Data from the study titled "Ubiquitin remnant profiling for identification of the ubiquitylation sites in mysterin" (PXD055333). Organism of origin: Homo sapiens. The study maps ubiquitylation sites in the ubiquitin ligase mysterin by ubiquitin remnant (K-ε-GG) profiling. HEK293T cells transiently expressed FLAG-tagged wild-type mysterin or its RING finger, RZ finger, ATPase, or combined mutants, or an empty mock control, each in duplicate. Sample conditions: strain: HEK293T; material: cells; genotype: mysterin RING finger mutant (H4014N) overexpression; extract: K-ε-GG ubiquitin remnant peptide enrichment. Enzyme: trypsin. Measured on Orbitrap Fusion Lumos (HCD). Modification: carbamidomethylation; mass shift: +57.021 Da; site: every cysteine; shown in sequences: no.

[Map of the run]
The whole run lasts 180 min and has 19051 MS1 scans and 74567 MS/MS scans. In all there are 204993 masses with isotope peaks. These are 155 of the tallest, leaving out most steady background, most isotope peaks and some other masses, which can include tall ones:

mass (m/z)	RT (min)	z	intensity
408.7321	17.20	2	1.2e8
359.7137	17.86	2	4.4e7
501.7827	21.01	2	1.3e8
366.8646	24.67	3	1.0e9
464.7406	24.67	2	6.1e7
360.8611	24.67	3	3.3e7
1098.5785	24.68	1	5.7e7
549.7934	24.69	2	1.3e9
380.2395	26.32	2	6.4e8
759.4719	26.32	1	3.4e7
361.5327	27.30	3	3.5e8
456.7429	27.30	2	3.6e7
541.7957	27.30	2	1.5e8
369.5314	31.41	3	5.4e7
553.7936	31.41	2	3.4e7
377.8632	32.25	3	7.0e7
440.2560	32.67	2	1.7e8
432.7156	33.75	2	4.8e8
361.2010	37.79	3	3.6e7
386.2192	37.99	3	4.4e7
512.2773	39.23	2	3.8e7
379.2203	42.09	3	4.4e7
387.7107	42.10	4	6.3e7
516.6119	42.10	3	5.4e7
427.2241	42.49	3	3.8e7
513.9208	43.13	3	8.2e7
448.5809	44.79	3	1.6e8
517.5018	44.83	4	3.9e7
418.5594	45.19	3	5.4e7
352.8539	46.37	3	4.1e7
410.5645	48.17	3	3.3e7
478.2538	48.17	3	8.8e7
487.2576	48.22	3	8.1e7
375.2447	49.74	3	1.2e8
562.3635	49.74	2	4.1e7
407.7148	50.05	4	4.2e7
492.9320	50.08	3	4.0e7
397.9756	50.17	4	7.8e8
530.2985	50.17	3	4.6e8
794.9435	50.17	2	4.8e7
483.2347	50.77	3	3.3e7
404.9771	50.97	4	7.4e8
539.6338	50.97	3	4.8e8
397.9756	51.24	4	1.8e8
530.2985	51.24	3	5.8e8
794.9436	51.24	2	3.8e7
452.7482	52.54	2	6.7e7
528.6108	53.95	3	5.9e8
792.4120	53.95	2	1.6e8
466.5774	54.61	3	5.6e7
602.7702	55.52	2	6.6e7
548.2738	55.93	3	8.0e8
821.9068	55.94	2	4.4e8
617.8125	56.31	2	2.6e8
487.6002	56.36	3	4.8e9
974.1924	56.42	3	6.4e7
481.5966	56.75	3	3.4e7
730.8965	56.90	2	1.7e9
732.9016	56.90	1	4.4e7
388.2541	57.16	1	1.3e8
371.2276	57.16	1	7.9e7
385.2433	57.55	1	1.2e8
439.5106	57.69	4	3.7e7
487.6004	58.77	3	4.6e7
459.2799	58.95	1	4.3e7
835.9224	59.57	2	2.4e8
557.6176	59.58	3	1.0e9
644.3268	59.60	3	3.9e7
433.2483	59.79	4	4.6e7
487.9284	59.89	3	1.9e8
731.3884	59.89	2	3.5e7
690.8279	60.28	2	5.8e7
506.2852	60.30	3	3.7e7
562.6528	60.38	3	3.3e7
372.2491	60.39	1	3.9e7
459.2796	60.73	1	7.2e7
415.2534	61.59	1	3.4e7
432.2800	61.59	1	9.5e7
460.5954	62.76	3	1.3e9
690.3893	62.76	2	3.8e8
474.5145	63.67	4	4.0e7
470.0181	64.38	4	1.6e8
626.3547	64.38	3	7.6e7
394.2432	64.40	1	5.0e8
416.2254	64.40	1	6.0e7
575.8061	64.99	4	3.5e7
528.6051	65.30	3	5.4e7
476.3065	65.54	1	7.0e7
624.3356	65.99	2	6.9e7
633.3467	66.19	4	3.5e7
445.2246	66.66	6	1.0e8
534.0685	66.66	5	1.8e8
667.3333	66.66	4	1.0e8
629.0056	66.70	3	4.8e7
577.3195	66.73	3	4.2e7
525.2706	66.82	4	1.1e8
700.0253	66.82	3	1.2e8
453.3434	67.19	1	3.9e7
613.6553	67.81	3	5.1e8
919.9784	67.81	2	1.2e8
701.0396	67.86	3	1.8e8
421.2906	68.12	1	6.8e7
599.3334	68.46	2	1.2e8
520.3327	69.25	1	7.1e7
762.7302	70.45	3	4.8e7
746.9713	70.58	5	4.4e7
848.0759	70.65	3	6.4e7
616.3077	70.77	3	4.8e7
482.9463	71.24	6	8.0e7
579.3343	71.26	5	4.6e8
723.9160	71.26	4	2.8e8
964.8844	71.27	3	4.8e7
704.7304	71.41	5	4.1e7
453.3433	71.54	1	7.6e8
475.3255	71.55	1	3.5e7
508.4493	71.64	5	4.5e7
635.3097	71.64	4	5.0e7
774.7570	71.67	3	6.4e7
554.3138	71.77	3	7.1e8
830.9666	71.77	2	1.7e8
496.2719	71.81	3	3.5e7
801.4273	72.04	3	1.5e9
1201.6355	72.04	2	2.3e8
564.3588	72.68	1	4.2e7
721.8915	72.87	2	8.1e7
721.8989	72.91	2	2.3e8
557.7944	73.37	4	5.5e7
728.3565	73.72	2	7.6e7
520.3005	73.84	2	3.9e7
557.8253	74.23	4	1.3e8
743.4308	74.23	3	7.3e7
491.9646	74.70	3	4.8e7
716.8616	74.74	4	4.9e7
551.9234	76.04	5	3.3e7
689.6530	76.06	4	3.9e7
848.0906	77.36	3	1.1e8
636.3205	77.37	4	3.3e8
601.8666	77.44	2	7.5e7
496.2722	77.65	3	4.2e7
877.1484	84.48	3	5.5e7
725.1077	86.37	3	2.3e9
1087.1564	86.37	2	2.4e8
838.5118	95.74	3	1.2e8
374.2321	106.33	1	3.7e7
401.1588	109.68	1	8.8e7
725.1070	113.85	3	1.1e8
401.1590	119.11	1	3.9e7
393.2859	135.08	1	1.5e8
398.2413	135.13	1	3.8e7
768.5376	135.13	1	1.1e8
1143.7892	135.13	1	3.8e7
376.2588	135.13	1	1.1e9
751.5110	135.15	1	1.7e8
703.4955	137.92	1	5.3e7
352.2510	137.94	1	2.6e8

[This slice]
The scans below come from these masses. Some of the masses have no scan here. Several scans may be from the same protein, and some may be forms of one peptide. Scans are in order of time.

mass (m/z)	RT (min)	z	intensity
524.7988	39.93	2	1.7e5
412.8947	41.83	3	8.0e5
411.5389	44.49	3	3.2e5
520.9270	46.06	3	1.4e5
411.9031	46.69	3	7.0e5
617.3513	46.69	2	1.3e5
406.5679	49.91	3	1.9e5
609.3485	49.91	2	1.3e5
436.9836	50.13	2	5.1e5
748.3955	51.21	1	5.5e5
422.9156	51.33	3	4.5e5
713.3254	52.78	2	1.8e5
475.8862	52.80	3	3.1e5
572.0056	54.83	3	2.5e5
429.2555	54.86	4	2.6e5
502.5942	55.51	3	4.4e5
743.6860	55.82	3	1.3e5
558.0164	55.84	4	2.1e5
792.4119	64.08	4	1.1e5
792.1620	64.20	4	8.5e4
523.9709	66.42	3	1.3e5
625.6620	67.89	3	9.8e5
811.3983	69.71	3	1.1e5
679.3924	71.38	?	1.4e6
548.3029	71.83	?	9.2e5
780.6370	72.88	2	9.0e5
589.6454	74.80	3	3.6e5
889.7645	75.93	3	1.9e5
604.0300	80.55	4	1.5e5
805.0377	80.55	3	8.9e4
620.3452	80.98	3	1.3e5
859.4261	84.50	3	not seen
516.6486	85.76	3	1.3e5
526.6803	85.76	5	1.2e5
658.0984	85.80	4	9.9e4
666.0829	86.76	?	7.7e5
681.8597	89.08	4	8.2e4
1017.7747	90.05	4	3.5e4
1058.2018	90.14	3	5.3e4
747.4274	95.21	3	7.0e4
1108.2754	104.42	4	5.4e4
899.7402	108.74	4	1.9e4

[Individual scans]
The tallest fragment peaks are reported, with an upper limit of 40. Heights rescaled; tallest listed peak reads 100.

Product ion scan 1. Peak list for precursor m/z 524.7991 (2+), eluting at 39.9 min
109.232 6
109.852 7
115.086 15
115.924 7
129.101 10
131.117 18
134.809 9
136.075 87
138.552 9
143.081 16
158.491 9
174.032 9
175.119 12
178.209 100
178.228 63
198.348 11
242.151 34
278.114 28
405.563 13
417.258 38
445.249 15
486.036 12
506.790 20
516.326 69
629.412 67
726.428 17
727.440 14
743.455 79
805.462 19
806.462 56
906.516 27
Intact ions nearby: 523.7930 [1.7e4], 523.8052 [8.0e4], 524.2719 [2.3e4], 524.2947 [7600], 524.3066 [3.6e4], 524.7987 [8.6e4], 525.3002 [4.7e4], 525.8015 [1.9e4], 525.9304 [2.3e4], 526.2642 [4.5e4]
Possible identities: {"AAYNLVK[GG]R": 0.99}
Peak assignments:
ion	m/z
a2	115.086
imm Y	136.075
b2	143.081
y1	175.119
int. YN	278.114
y2	417.258
y6-NH3²⁺	445.249
y3	516.326
y4	629.412
y5-NH3	726.428
y5	743.455
y6	906.516

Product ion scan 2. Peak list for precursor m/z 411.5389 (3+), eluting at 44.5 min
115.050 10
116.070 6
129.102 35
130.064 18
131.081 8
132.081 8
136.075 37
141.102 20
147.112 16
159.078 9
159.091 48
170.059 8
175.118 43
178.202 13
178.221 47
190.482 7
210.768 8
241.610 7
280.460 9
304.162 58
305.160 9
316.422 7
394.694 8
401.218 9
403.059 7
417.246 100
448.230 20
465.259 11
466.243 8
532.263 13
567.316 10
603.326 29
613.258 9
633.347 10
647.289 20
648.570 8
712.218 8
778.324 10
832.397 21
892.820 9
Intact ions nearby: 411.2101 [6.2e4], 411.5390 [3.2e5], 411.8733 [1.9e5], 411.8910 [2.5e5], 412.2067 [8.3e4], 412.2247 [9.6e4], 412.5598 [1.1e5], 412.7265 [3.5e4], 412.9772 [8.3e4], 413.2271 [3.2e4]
Possible identities: {"TGK[GG]DNWLER": 0.99}
Peak assignments:
ion	m/z
a2	131.081
b2	159.078
imm W	159.091
y1	175.118
y2	304.162
b3	401.218
y3	417.246
y4	603.326
b5-NH3	613.258
y6	832.397

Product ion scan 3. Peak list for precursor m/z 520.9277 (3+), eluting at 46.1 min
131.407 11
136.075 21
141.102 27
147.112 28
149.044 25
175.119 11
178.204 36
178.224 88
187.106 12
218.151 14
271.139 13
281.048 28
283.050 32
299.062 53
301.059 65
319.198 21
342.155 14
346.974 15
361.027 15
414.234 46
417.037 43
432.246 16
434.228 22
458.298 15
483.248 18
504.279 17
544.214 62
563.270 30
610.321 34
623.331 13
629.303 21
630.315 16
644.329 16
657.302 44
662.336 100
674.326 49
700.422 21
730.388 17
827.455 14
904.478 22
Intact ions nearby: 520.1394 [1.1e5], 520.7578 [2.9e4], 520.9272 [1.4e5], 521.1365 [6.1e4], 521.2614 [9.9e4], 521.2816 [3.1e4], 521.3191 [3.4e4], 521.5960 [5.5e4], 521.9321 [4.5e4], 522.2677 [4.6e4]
Possible identities: {"HGFSDIK[GG]VEDTAK": 0.99}
Peak assignments:
ion	m/z
y1	147.112
y2	218.151
y3	319.198
b3	342.155
y4	434.228
b5	544.214
y5	563.270
y10²⁺	610.321
a6	629.303
y6-H2O	644.329
b6	657.302
y6	662.336
y7	904.478

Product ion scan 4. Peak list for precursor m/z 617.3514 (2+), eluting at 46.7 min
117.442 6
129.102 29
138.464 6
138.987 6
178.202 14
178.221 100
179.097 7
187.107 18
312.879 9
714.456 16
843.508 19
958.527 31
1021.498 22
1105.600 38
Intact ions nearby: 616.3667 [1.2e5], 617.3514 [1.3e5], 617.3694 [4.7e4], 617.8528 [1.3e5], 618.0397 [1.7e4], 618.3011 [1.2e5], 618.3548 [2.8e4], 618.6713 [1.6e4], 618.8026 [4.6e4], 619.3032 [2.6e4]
Possible identities: {"KFDEALK[GG]LR": 0.99}
Peak assignments:
ion	m/z
y5	714.456
y6	843.508
y7	958.527
y8	1105.600

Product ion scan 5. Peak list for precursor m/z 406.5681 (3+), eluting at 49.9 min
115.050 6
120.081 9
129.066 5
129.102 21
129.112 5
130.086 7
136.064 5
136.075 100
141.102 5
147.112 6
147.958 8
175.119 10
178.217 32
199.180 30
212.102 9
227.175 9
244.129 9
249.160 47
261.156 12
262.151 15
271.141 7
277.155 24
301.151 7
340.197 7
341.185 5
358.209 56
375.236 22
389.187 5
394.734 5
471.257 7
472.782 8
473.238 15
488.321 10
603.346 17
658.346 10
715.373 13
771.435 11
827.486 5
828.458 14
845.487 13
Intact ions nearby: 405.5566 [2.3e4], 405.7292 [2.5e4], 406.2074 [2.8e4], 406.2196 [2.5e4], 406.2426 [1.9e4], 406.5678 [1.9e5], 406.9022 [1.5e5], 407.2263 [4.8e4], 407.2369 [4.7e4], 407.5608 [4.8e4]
Possible identities: {"YLILK[GG]DPNK": 0.99}
Peak assignments:
ion	m/z
y1-H2O	129.102
y1-NH3	130.086
imm Y	136.075
y1	147.112
int. LI-CO	199.180
int. PN	212.102
int. LI	227.175
y2-NH3	244.129
a2	249.160
y2	261.156
b2	277.155
y3-H2O	340.197
y3-NH3	341.185
y3	358.209
int. LK[GG]D	471.257
y4	473.238
y5	715.373
y6	828.458

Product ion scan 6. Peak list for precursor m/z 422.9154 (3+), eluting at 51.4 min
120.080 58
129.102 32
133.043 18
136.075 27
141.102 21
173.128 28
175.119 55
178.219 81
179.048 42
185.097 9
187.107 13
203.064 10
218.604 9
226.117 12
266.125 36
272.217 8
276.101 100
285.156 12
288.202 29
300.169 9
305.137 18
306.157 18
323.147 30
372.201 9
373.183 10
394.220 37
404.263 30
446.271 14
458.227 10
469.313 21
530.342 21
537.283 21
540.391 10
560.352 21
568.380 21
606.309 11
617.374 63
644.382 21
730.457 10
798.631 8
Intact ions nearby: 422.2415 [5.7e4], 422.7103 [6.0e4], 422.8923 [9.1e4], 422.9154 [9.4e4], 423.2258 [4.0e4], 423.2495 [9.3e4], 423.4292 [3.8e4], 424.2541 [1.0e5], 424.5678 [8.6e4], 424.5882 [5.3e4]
Possible identities: {"KNFFLSK[GG]IR": 0.99}
Peak assignments:
ion	m/z
imm F	120.080
y1	175.119
b2-NH3	226.117
y2	288.202
b3-H2O	372.201
b3-NH3	373.183
y3	530.342
b4	537.283
y4	617.374
y5	730.457

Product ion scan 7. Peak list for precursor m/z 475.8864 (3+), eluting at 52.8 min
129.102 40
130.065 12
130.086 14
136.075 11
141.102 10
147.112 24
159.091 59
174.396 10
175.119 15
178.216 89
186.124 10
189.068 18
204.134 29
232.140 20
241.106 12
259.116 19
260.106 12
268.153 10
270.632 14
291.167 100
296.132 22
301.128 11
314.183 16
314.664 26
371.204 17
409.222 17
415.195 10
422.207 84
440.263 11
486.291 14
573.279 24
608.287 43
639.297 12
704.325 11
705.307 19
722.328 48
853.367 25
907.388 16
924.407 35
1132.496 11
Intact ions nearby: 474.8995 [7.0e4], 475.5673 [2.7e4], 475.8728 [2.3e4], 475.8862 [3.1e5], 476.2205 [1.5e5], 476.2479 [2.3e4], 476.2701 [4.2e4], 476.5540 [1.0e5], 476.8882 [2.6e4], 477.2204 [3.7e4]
Possible identities: {"MGAK[GG]AMNWMSGK": 0.99}
Peak assignments:
ion	m/z
y1-H2O	129.102
y1-NH3	130.086
y1	147.112
imm W	159.091
y2-H2O	186.124
b2	189.068
y2	204.134
b3	260.106
y3	291.167
y5-NH3²⁺	296.132
int. NW	301.128
int. AK[GG]	314.183
int. GAK[GG]	371.204
y4	422.207
b5	573.279
y5	608.287
y11-NH3²⁺	639.297
b6	704.325
y6-NH3	705.307
y6	722.328
y7	853.367
y8-NH3	907.388
y8	924.407

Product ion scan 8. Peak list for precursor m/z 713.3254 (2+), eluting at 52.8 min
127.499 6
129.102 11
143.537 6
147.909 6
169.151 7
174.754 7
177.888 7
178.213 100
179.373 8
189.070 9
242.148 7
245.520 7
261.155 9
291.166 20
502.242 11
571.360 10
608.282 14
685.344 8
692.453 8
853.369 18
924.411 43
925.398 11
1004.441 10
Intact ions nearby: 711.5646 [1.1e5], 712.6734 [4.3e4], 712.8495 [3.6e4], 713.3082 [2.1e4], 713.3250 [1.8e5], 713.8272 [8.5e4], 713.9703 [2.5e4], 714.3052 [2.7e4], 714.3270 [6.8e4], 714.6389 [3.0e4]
Same neutral mass as scan 7, in a different charge state and at about the same time. The peaks in common include that scan's b2, y3, y5, y7 and y8.
Possible identities: {"MGAK[GG]AMNWMSGK": 0.99}
Peak assignments:
ion	m/z
y1-H2O	129.102
b2	189.070
y3	291.166
b4	502.242
y5	608.282
y7	853.369
y8	924.411
b8	1004.441

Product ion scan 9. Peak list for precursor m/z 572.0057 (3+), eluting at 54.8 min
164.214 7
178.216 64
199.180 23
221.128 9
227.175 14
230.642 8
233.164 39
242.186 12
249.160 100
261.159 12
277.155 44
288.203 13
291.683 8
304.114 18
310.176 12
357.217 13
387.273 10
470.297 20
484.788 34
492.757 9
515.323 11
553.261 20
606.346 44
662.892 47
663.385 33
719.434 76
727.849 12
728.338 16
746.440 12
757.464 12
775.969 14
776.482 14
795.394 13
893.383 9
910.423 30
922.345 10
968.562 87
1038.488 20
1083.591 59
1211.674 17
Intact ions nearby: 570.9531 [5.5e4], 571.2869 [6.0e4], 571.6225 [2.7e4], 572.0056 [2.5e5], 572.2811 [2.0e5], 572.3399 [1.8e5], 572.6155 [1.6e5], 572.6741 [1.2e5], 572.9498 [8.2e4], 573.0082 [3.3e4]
Against scan 5, this peptide measures about 496.31 Da heavier. The peaks in common include that scan's b2. Shifted by that mass: scan 5's y2 to 757.464 (y5 here), y5 to 1211.674 (y9 here).
Possible identities: {"YLILKDPNK[GG]QVIR": 0.99}
Peak assignments:
ion	m/z
int. LI-CO	199.180
int. LI	227.175
int. LK	242.186
a2	249.160
b2	277.155
y2	288.203
y3	387.273
int. ILKD	470.297
y7²⁺	484.788
y4	515.323
y9²⁺	606.346
y10²⁺	662.892
y11²⁺	719.434
b6	746.440
y5	757.464
y12²⁺	775.969
y7	968.562
y8	1083.591
y9	1211.674

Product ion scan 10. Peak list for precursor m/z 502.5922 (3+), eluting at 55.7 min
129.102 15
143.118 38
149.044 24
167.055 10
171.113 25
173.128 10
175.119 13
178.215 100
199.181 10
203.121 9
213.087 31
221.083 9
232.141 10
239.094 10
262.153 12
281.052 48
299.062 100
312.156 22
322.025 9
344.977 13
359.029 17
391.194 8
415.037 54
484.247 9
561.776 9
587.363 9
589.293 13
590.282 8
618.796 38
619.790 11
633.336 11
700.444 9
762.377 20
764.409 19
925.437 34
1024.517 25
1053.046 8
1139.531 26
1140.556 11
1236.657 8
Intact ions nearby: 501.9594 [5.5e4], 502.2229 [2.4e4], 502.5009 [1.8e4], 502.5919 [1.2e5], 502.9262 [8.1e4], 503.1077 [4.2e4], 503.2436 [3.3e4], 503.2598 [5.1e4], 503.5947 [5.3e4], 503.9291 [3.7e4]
Possible identities: {"GIVPDVYEK[GG]ESR": 0.99}
Peak assignments:
ion	m/z
a2	143.118
b2	171.113
y1	175.119
y2	262.153
int. VPD	312.156
y3	391.194
y9²⁺	618.796
y4	633.336
y5	762.377
y6	925.437
y7	1024.517
y8	1139.531

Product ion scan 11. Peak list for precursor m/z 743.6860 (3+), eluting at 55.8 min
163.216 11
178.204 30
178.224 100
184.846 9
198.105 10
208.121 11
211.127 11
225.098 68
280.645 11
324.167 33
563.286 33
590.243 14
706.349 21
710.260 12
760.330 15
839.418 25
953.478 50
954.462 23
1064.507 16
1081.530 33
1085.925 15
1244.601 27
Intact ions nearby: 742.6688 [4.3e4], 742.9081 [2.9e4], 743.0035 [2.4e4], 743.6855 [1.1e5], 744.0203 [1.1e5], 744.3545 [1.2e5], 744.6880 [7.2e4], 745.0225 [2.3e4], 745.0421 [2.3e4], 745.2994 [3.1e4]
Possible identities: {"SHVATCSK[GG]YQNYIMEGVK": 0.90}
Peak assignments:
ion	m/z
b4²⁺	198.105
b2	225.098
b3	324.167
y5	563.286
y8	953.478
y9-NH3	1064.507
y9	1081.530
y10	1244.601

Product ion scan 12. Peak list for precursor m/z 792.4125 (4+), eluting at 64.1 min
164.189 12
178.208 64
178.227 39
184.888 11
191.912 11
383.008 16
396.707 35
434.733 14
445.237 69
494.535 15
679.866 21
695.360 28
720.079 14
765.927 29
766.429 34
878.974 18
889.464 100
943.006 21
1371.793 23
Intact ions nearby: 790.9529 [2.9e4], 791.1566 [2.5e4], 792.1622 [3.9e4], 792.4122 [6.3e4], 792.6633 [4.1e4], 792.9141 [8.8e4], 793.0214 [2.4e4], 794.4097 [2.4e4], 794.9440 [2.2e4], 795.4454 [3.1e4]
Possible identities: {"LLK[GG]EVQPLHVVCPEQYTQPPPAQSHR isolated at M+1": 0.60}
Peak assignments:
ion	m/z
y7²⁺	396.707
y8²⁺	445.237
y6	695.360
b12²⁺	765.927
b12²⁺ M+1	766.429
b14²⁺	878.974
y8	889.464
b15²⁺	943.006

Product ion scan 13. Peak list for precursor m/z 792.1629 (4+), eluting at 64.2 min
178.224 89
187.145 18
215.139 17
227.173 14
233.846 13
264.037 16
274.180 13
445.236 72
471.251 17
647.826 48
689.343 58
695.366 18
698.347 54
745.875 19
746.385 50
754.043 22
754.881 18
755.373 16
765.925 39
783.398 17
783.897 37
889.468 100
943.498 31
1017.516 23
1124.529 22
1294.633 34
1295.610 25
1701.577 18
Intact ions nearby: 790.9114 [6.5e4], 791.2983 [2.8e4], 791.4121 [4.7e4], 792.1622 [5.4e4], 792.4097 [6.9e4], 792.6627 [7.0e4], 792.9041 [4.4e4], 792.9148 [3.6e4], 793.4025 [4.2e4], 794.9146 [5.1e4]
Possible identities: {"LLK[GG]EVQPLHVVCPEQYTQPPPAQSHR": 0.60}
Peak assignments:
ion	m/z
b2	227.173
y8²⁺	445.236
y6	695.366
b12²⁺	765.925
y8	889.468
y9	1017.516

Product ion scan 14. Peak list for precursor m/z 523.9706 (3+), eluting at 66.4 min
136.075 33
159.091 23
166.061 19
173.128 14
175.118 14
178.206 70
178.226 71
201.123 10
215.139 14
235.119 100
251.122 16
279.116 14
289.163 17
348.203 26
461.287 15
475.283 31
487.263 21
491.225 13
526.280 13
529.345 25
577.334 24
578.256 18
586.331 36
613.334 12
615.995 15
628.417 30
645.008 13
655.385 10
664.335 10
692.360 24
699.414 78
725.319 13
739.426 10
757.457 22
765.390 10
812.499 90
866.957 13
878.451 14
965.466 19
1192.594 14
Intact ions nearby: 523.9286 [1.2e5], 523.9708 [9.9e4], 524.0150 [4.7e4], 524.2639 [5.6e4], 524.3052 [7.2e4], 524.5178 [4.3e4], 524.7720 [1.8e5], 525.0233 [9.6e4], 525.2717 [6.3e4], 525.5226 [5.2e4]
Possible identities: {"ELQK[GG]SIEVQLLR": 0.90}
Peak assignments:
ion	m/z
y1	175.118
a2	215.139
y4	529.345
b4	613.334
y5	628.417
y10-H2O²⁺	655.385
y6	757.457

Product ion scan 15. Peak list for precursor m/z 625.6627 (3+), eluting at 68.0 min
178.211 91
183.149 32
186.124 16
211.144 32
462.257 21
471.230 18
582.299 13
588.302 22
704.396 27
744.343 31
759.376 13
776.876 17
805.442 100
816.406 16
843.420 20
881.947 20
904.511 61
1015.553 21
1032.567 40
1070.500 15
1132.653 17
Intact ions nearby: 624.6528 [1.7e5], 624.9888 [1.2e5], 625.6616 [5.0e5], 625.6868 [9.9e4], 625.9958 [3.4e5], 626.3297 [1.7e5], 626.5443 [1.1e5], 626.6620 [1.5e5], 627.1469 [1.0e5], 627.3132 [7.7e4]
Possible identities: {"LPLMECVQVTK[GG]DVTK": 0.99}
Peak assignments:
ion	m/z
a2	183.149
b2	211.144
y4	462.257
int. PLME	471.230
y5	704.396
b6	744.343
y6	805.442
y7	904.511
y8	1032.567

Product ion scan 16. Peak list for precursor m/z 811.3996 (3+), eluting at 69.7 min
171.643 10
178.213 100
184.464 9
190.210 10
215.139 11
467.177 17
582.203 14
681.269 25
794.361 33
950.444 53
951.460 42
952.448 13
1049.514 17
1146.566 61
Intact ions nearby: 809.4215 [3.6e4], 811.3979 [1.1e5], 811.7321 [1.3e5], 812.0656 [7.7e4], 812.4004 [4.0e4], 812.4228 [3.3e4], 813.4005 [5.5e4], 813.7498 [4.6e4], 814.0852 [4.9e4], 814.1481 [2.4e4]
Possible identities: {"ELK[GG]ESLQDTQPVGVLVDCCK": 0.90}
Peak assignments:
ion	m/z
a2	215.139
y3	467.177
y4	582.203
y5	681.269
y6	794.361
y8	950.444
y9	1049.514
y10	1146.566

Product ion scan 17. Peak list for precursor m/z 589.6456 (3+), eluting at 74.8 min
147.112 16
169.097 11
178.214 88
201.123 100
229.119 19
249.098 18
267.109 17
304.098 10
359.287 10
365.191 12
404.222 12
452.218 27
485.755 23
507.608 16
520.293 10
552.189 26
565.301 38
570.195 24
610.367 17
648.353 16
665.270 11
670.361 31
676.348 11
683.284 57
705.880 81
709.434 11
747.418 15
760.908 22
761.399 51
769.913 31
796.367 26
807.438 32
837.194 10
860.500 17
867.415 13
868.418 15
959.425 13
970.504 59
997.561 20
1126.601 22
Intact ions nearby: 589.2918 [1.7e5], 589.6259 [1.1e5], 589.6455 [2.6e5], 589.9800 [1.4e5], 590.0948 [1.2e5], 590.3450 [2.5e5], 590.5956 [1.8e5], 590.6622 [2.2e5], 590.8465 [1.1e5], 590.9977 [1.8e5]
Possible identities: {"DLQANVEHLVQK[GG]MK": 0.98}
Peak assignments:
ion	m/z
y1	147.112
a2	201.123
b2	229.119
int. EH-H2O	249.098
int. EH	267.109
y3	520.293
y4	648.353
y10²⁺	670.361
y11²⁺	705.880
y5	747.418
y12-H2O²⁺	760.908
y12-NH3²⁺	761.399
y12²⁺	769.913
y6	860.500
y7	997.561
y8	1126.601

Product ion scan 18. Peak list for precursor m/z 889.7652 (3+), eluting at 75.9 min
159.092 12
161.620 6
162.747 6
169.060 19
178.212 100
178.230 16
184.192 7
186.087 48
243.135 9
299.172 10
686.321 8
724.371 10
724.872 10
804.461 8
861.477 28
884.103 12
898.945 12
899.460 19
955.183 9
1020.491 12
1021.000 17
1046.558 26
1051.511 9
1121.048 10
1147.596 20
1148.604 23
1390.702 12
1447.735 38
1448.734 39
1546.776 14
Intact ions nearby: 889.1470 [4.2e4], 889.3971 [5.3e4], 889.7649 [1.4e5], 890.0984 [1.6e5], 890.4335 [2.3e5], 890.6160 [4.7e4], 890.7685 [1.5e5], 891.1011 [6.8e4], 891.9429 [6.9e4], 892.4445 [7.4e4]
Possible identities: {"GQIEEAGWSYVGGWTGQGGSK[GG]LGTK": 0.85, "GQIEEAGWSYVGGWTGQGGSKLGTK[GG]": 0.05}
Positional isomers that this scan does not fully resolve.
Peak assignments (first sequence):
ion	m/z
imm W	159.092
b2-NH3	169.060
b2	186.087
int. IE	243.135
b3	299.172
y14²⁺	724.371
y14²⁺ M+1	724.872
y7	804.461
y8	861.477
p-NH3³⁺	884.103
y17²⁺	898.945
y19²⁺	1020.491
y19²⁺ M+1	1021.000
y10	1046.558
y11	1147.596
y11 M+1	1148.604
y13	1390.702
y14	1447.735
y14 M+1	1448.734
y15	1546.776

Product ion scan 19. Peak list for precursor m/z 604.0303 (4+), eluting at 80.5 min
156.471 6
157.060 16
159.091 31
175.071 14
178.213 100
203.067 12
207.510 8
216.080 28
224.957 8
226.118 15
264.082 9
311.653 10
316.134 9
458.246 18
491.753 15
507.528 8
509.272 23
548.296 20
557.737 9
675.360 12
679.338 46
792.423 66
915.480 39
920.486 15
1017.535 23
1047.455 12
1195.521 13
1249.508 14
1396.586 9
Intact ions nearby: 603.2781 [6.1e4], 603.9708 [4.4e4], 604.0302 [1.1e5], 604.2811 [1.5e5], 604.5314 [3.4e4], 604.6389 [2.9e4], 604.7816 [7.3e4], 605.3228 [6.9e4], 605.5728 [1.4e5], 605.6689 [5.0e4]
Possible identities: {"SDWEVKEEMDFPQLMK[GG]MR": 0.90}
Peak assignments:
ion	m/z
imm W	159.091
a2	175.071
b2	203.067
int. PQ	226.118
y7²⁺	509.272
y3	548.296
y4	679.338
y5	792.423
y6	920.486
y7	1017.535
b10	1249.508
b11	1396.586

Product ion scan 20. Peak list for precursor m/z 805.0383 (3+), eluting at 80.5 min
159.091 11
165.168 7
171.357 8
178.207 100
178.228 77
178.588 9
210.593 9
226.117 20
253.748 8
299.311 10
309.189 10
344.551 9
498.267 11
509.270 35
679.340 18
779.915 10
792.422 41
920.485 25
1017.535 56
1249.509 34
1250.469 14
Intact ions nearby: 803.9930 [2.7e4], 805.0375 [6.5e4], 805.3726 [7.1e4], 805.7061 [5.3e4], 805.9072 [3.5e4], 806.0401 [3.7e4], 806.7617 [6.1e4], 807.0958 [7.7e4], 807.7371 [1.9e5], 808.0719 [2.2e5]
Same neutral mass as scan 19, at another charge and at about the same time. Shared peaks include that scan's b10, y4, y5, y6, y7 and y7²⁺.
Possible identities: {"SDWEVKEEMDFPQLMK[GG]MR": 0.90}
Peak assignments:
ion	m/z
imm W	159.091
int. PQ	226.117
y7²⁺	509.270
y4	679.340
y5	792.422
y6	920.485
y7	1017.535
b10	1249.509

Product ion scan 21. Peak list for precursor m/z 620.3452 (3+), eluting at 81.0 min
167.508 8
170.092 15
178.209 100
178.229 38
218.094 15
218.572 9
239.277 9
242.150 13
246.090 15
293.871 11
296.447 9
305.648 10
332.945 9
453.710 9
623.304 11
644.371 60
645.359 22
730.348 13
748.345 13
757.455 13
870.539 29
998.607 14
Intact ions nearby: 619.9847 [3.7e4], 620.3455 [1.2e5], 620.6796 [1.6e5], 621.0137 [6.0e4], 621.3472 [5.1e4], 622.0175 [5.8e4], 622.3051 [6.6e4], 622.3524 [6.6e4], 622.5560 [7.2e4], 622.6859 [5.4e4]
Possible identities: {"NMLQFNLQILPK[GG]SAK": 0.80, "NMLQFNLQILPKSAK[GG]": 0.05}
Positional isomers that this scan does not fully resolve.
Peak assignments (first sequence):
ion	m/z
a2	218.094
b2	246.090
y5	644.371
b6	748.345
y6	757.455
y7	870.539
y8	998.607

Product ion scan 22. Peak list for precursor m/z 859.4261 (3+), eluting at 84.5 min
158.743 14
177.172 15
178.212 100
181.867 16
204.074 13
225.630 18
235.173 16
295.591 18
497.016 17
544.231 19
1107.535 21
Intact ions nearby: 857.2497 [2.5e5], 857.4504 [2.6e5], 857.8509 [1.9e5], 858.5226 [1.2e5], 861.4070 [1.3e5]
Possible identities: none found

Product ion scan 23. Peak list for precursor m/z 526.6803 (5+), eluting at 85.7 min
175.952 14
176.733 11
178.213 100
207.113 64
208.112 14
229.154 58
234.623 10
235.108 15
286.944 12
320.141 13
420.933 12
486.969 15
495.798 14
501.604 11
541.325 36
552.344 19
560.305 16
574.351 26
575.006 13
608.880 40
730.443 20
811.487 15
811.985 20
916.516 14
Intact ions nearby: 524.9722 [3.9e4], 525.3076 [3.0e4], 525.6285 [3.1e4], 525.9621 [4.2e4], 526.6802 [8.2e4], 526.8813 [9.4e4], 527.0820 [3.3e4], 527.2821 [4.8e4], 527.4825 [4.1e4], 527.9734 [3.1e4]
Possible identities: {"SFMNNWEVYK[GG]LLAHVRPPVSK": 0.90}
Peak assignments:
ion	m/z
a2	207.113
b2	235.108
y12³⁺	486.969
y9²⁺	495.798
y13³⁺	541.325
y10²⁺	552.344
y14³⁺	574.351
y11²⁺	608.880
y13²⁺	811.487
y13²⁺ M+1	811.985
y15-H2O²⁺	916.516

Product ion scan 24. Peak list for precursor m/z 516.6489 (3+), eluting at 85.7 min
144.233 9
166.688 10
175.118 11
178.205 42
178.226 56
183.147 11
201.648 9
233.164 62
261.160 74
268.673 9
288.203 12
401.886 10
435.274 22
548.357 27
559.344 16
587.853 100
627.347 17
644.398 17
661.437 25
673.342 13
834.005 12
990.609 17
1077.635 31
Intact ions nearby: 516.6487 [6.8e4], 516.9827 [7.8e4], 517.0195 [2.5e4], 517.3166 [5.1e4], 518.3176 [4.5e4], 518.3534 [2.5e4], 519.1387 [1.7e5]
Possible identities: {"LFIPSSK[GG]LLFLR": 0.99}
Peak assignments:
ion	m/z
y1	175.118
a2	233.164
b2	261.160
y2	288.203
y3	435.274
y4	548.357
y9²⁺	587.853
b6-H2O	627.347
y10²⁺	644.398
y5	661.437
y7	990.609
y8	1077.635

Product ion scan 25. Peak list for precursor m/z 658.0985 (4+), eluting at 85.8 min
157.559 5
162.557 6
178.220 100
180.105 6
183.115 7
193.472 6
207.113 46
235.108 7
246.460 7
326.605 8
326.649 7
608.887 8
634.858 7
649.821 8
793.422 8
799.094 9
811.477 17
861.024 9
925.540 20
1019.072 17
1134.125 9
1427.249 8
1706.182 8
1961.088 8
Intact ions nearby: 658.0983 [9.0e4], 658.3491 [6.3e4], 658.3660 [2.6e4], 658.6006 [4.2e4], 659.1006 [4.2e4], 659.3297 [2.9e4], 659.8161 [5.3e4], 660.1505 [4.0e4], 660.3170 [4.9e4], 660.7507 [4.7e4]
Same neutral mass as scan 23, in a different charge state and at about the same time. Recurring here: that scan's b2, y11²⁺ and y13²⁺.
Possible identities: {"SFMNNWEVYK[GG]LLAHVRPPVSK": 0.85, "SFMNNWEVYKLLAHVRPPVSK[GG]": 0.05}
Positional isomers that this scan does not fully resolve.
Peak assignments (first sequence):
ion	m/z
a2	207.113
b2	235.108
y11²⁺	608.887
y19³⁺	799.094
y13²⁺	811.477
y14²⁺	861.024
y15²⁺	925.540

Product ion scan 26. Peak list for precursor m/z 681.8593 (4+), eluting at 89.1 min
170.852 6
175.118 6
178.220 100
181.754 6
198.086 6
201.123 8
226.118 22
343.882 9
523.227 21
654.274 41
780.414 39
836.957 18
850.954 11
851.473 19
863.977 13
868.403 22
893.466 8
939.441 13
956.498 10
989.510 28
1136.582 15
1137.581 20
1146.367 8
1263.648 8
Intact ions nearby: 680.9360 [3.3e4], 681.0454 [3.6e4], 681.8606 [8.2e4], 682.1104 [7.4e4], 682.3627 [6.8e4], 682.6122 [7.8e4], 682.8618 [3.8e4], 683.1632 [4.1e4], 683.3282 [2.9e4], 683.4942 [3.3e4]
Possible identities: {"K[GG]LAKTQGNVFATDAILATLMSCTR": 0.70, "KLAK[GG]TQGNVFATDAILATLMSCTR": 0.20}
Positional isomers that this scan does not fully resolve.
Peak assignments (first sequence):
ion	m/z
y1	175.118
y4	523.227
y5	654.274
b14²⁺	780.414
b15²⁺	836.957
y7	868.403
y8	939.441

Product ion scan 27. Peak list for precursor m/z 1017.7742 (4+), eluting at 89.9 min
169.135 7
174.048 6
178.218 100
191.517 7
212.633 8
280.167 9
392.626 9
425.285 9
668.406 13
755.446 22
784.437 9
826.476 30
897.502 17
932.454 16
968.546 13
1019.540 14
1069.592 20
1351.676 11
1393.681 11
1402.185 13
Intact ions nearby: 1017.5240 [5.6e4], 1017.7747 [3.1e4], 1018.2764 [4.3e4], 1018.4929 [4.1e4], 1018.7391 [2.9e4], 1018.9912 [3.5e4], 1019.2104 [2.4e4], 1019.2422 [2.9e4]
Possible identities: {"GLGETATVLTK[GG]EADLPMTAASHSSAFTPVTAAASPVSLPR isolated at M+1": 0.60}
Peak assignments:
ion	m/z
y6	668.406
y7	755.446
y8	826.476
y9	897.502
y10	968.546
y11	1069.592

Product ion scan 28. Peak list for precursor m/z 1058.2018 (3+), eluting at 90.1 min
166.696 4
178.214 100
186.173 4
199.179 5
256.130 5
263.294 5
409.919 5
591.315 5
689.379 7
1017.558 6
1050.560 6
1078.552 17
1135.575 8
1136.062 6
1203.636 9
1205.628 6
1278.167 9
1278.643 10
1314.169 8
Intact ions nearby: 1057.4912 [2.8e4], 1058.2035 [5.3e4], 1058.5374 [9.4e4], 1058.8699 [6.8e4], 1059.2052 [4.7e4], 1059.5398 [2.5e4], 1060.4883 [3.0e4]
Possible identities: {"SSVCLATALNPIEQDQK[GG]WQSITENVVK": 0.60}
Peak assignments:
ion	m/z
b3-H2O	256.130
y6	689.379
y9	1017.558
y17²⁺	1078.552
y18²⁺	1135.575
y10	1203.636
y21²⁺	1278.167

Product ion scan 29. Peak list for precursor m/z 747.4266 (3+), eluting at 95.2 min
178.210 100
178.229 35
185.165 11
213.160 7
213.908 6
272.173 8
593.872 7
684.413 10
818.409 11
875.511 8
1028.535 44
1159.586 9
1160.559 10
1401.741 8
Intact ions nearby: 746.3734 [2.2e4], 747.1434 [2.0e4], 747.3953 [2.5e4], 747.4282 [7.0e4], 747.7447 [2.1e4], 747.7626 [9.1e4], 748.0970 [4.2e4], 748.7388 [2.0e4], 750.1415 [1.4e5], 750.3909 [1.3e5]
Possible identities: {"VLLSLLSIK[GG]MPITDADQIR": 0.90}
Peak assignments:
ion	m/z
a2	185.165
b2	213.160
y7	818.409
y9	1028.535
y10	1159.586
y11	1401.741

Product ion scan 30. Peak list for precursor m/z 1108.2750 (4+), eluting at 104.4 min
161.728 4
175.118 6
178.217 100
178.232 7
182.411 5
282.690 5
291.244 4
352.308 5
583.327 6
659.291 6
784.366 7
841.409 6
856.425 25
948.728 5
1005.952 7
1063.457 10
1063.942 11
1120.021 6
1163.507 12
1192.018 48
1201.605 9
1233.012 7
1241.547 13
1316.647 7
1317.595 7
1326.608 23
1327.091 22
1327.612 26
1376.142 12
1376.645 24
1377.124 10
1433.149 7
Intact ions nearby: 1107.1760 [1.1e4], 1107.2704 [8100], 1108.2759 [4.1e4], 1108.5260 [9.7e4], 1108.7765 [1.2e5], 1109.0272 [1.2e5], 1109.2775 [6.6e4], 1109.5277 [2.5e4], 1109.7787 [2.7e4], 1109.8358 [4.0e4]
Possible identities: {"ITDEEATK[GG]SSYLNIVGLVGSIDNDFCGTDMTIGTDSALHR": 0.90}
Peak assignments:
ion	m/z
y1	175.118
y5	583.327
b6	659.291
y8	856.425
y18²⁺	1005.952
y19²⁺	1063.457
y21²⁺	1163.507
y22²⁺	1192.018
y11	1201.605
y23²⁺	1241.547
y12	1316.647
y25-H2O²⁺	1317.595
y25²⁺	1326.608
y26²⁺	1376.142
y26²⁺ M+1	1376.645

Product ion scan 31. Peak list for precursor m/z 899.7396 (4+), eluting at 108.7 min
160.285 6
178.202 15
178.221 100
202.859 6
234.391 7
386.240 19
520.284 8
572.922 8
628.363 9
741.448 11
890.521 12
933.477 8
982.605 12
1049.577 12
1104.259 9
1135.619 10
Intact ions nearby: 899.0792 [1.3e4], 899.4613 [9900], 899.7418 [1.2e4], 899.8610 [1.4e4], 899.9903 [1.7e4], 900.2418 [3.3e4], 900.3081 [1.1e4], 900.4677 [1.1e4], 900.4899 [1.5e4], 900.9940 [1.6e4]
Possible identities: {"AVIEHNLLSASK[GG]LYNNITFEELGALLEIPAAK": 0.60}
Peak assignments:
ion	m/z
y4	386.240
y6	628.363
y7	741.448
b8	890.521
y10	982.605
b11	1135.619

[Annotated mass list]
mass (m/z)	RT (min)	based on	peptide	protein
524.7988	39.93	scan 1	AAYNLVK[GG]R	PFKM
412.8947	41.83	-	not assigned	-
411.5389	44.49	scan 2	TGK[GG]DNWLER	SMG1
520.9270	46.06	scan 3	HGFSDIK[GG]VEDTAK	INTS9
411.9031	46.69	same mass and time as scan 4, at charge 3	KFDEALK[GG]LR	PFKM
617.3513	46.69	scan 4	KFDEALK[GG]LR	PFKM
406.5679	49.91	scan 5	YLILK[GG]DPNK	EIF3D
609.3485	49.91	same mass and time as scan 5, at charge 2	YLILK[GG]DPNK	EIF3D
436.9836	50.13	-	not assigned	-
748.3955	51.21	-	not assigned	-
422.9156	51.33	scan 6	KNFFLSK[GG]IR	RNF114
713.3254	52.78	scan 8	MGAK[GG]AMNWMSGK	PFKM
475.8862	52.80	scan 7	MGAK[GG]AMNWMSGK	PFKM
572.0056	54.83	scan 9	YLILKDPNK[GG]QVIR	EIF3D
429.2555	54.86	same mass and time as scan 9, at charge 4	YLILKDPNK[GG]QVIR	EIF3D
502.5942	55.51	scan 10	GIVPDVYEK[GG]ESR	DUSP14
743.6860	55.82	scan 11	SHVATCSK[GG]YQNYIMEGVK	RNF114
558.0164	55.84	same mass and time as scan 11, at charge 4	SHVATCSK[GG]YQNYIMEGVK	RNF114
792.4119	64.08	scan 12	LLK[GG]EVQPLHVVCPEQYTQPPPAQSHR isolated at M+1 (uncertain)	INTS9, if the peptide is right
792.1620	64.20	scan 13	LLK[GG]EVQPLHVVCPEQYTQPPPAQSHR (uncertain)	INTS9, if the peptide is right
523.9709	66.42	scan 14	ELQK[GG]SIEVQLLR	SMG1
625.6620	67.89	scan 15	LPLMECVQVTK[GG]DVTK	PFKM
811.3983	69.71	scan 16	ELK[GG]ESLQDTQPVGVLVDCCK	NAT10
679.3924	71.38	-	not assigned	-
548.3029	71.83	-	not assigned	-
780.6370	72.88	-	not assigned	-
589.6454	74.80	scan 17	DLQANVEHLVQK[GG]MK	PFKM
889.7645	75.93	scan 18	GQIEEAGWSYVGGWTGQGGSK[GG]LGTK (site uncertain)	PFKM
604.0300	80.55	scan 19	SDWEVKEEMDFPQLMK[GG]MR	EIF3D
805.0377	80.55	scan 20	SDWEVKEEMDFPQLMK[GG]MR	EIF3D
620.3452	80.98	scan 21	NMLQFNLQILPK[GG]SAK (site uncertain)	EIF3D
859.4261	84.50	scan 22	not assigned	-
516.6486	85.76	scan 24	LFIPSSK[GG]LLFLR	SMG1
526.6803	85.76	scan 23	SFMNNWEVYK[GG]LLAHVRPPVSK	PFKM
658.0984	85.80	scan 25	SFMNNWEVYK[GG]LLAHVRPPVSK (site uncertain)	PFKM
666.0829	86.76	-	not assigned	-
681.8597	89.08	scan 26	K[GG]LAKTQGNVFATDAILATLMSCTR (site uncertain)	EIF3D
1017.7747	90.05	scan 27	GLGETATVLTK[GG]EADLPMTAASHSSAFTPVTAAASPVSLPR isolated at M+1 (uncertain)	DCAF1, if the peptide is right
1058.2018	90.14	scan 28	SSVCLATALNPIEQDQK[GG]WQSITENVVK (uncertain)	SMG1, if the peptide is right
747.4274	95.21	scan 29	VLLSLLSIK[GG]MPITDADQIR	DCAF1
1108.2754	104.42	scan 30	ITDEEATK[GG]SSYLNIVGLVGSIDNDFCGTDMTIGTDSALHR	PFKM
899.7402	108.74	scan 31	AVIEHNLLSASK[GG]LYNNITFEELGALLEIPAAK (uncertain)	COPS4, if the peptide is right

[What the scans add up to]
- Scans 1, 4, 7, 8, 15, 17, 18, 23, 25 and 30: 8 peptides of ATP-dependent 6-phosphofructokinase, muscle type (PFKM, P08237). These scans cover residues 101-108, 145-184, 346-360, 366-374, 377-397, 446-470, 604-617 and 679-690 of its 780 residues.
- Scans 2, 14 and 24: 3 peptides of Serine/threonine-protein kinase SMG1 (SMG1, Q96Q15). These scans cover residues 523-534, 877-885 and 1284-1295 of its 3661 residues. Scan 28 may belong here too.
- Scans 5, 9, 19, 20, 21 and 26: 5 peptides of Eukaryotic translation initiation factor 3 subunit D (EIF3D, O15371). These scans cover residues 113-127, 166-183, 237-260 and 506-518 of its 548 residues.
- Scans 6 and 11: 2 peptides of E3 ubiquitin-protein ligase RNF114 (RNF114, Q9Y508). These scans cover residues 96-122 of its 228 residues.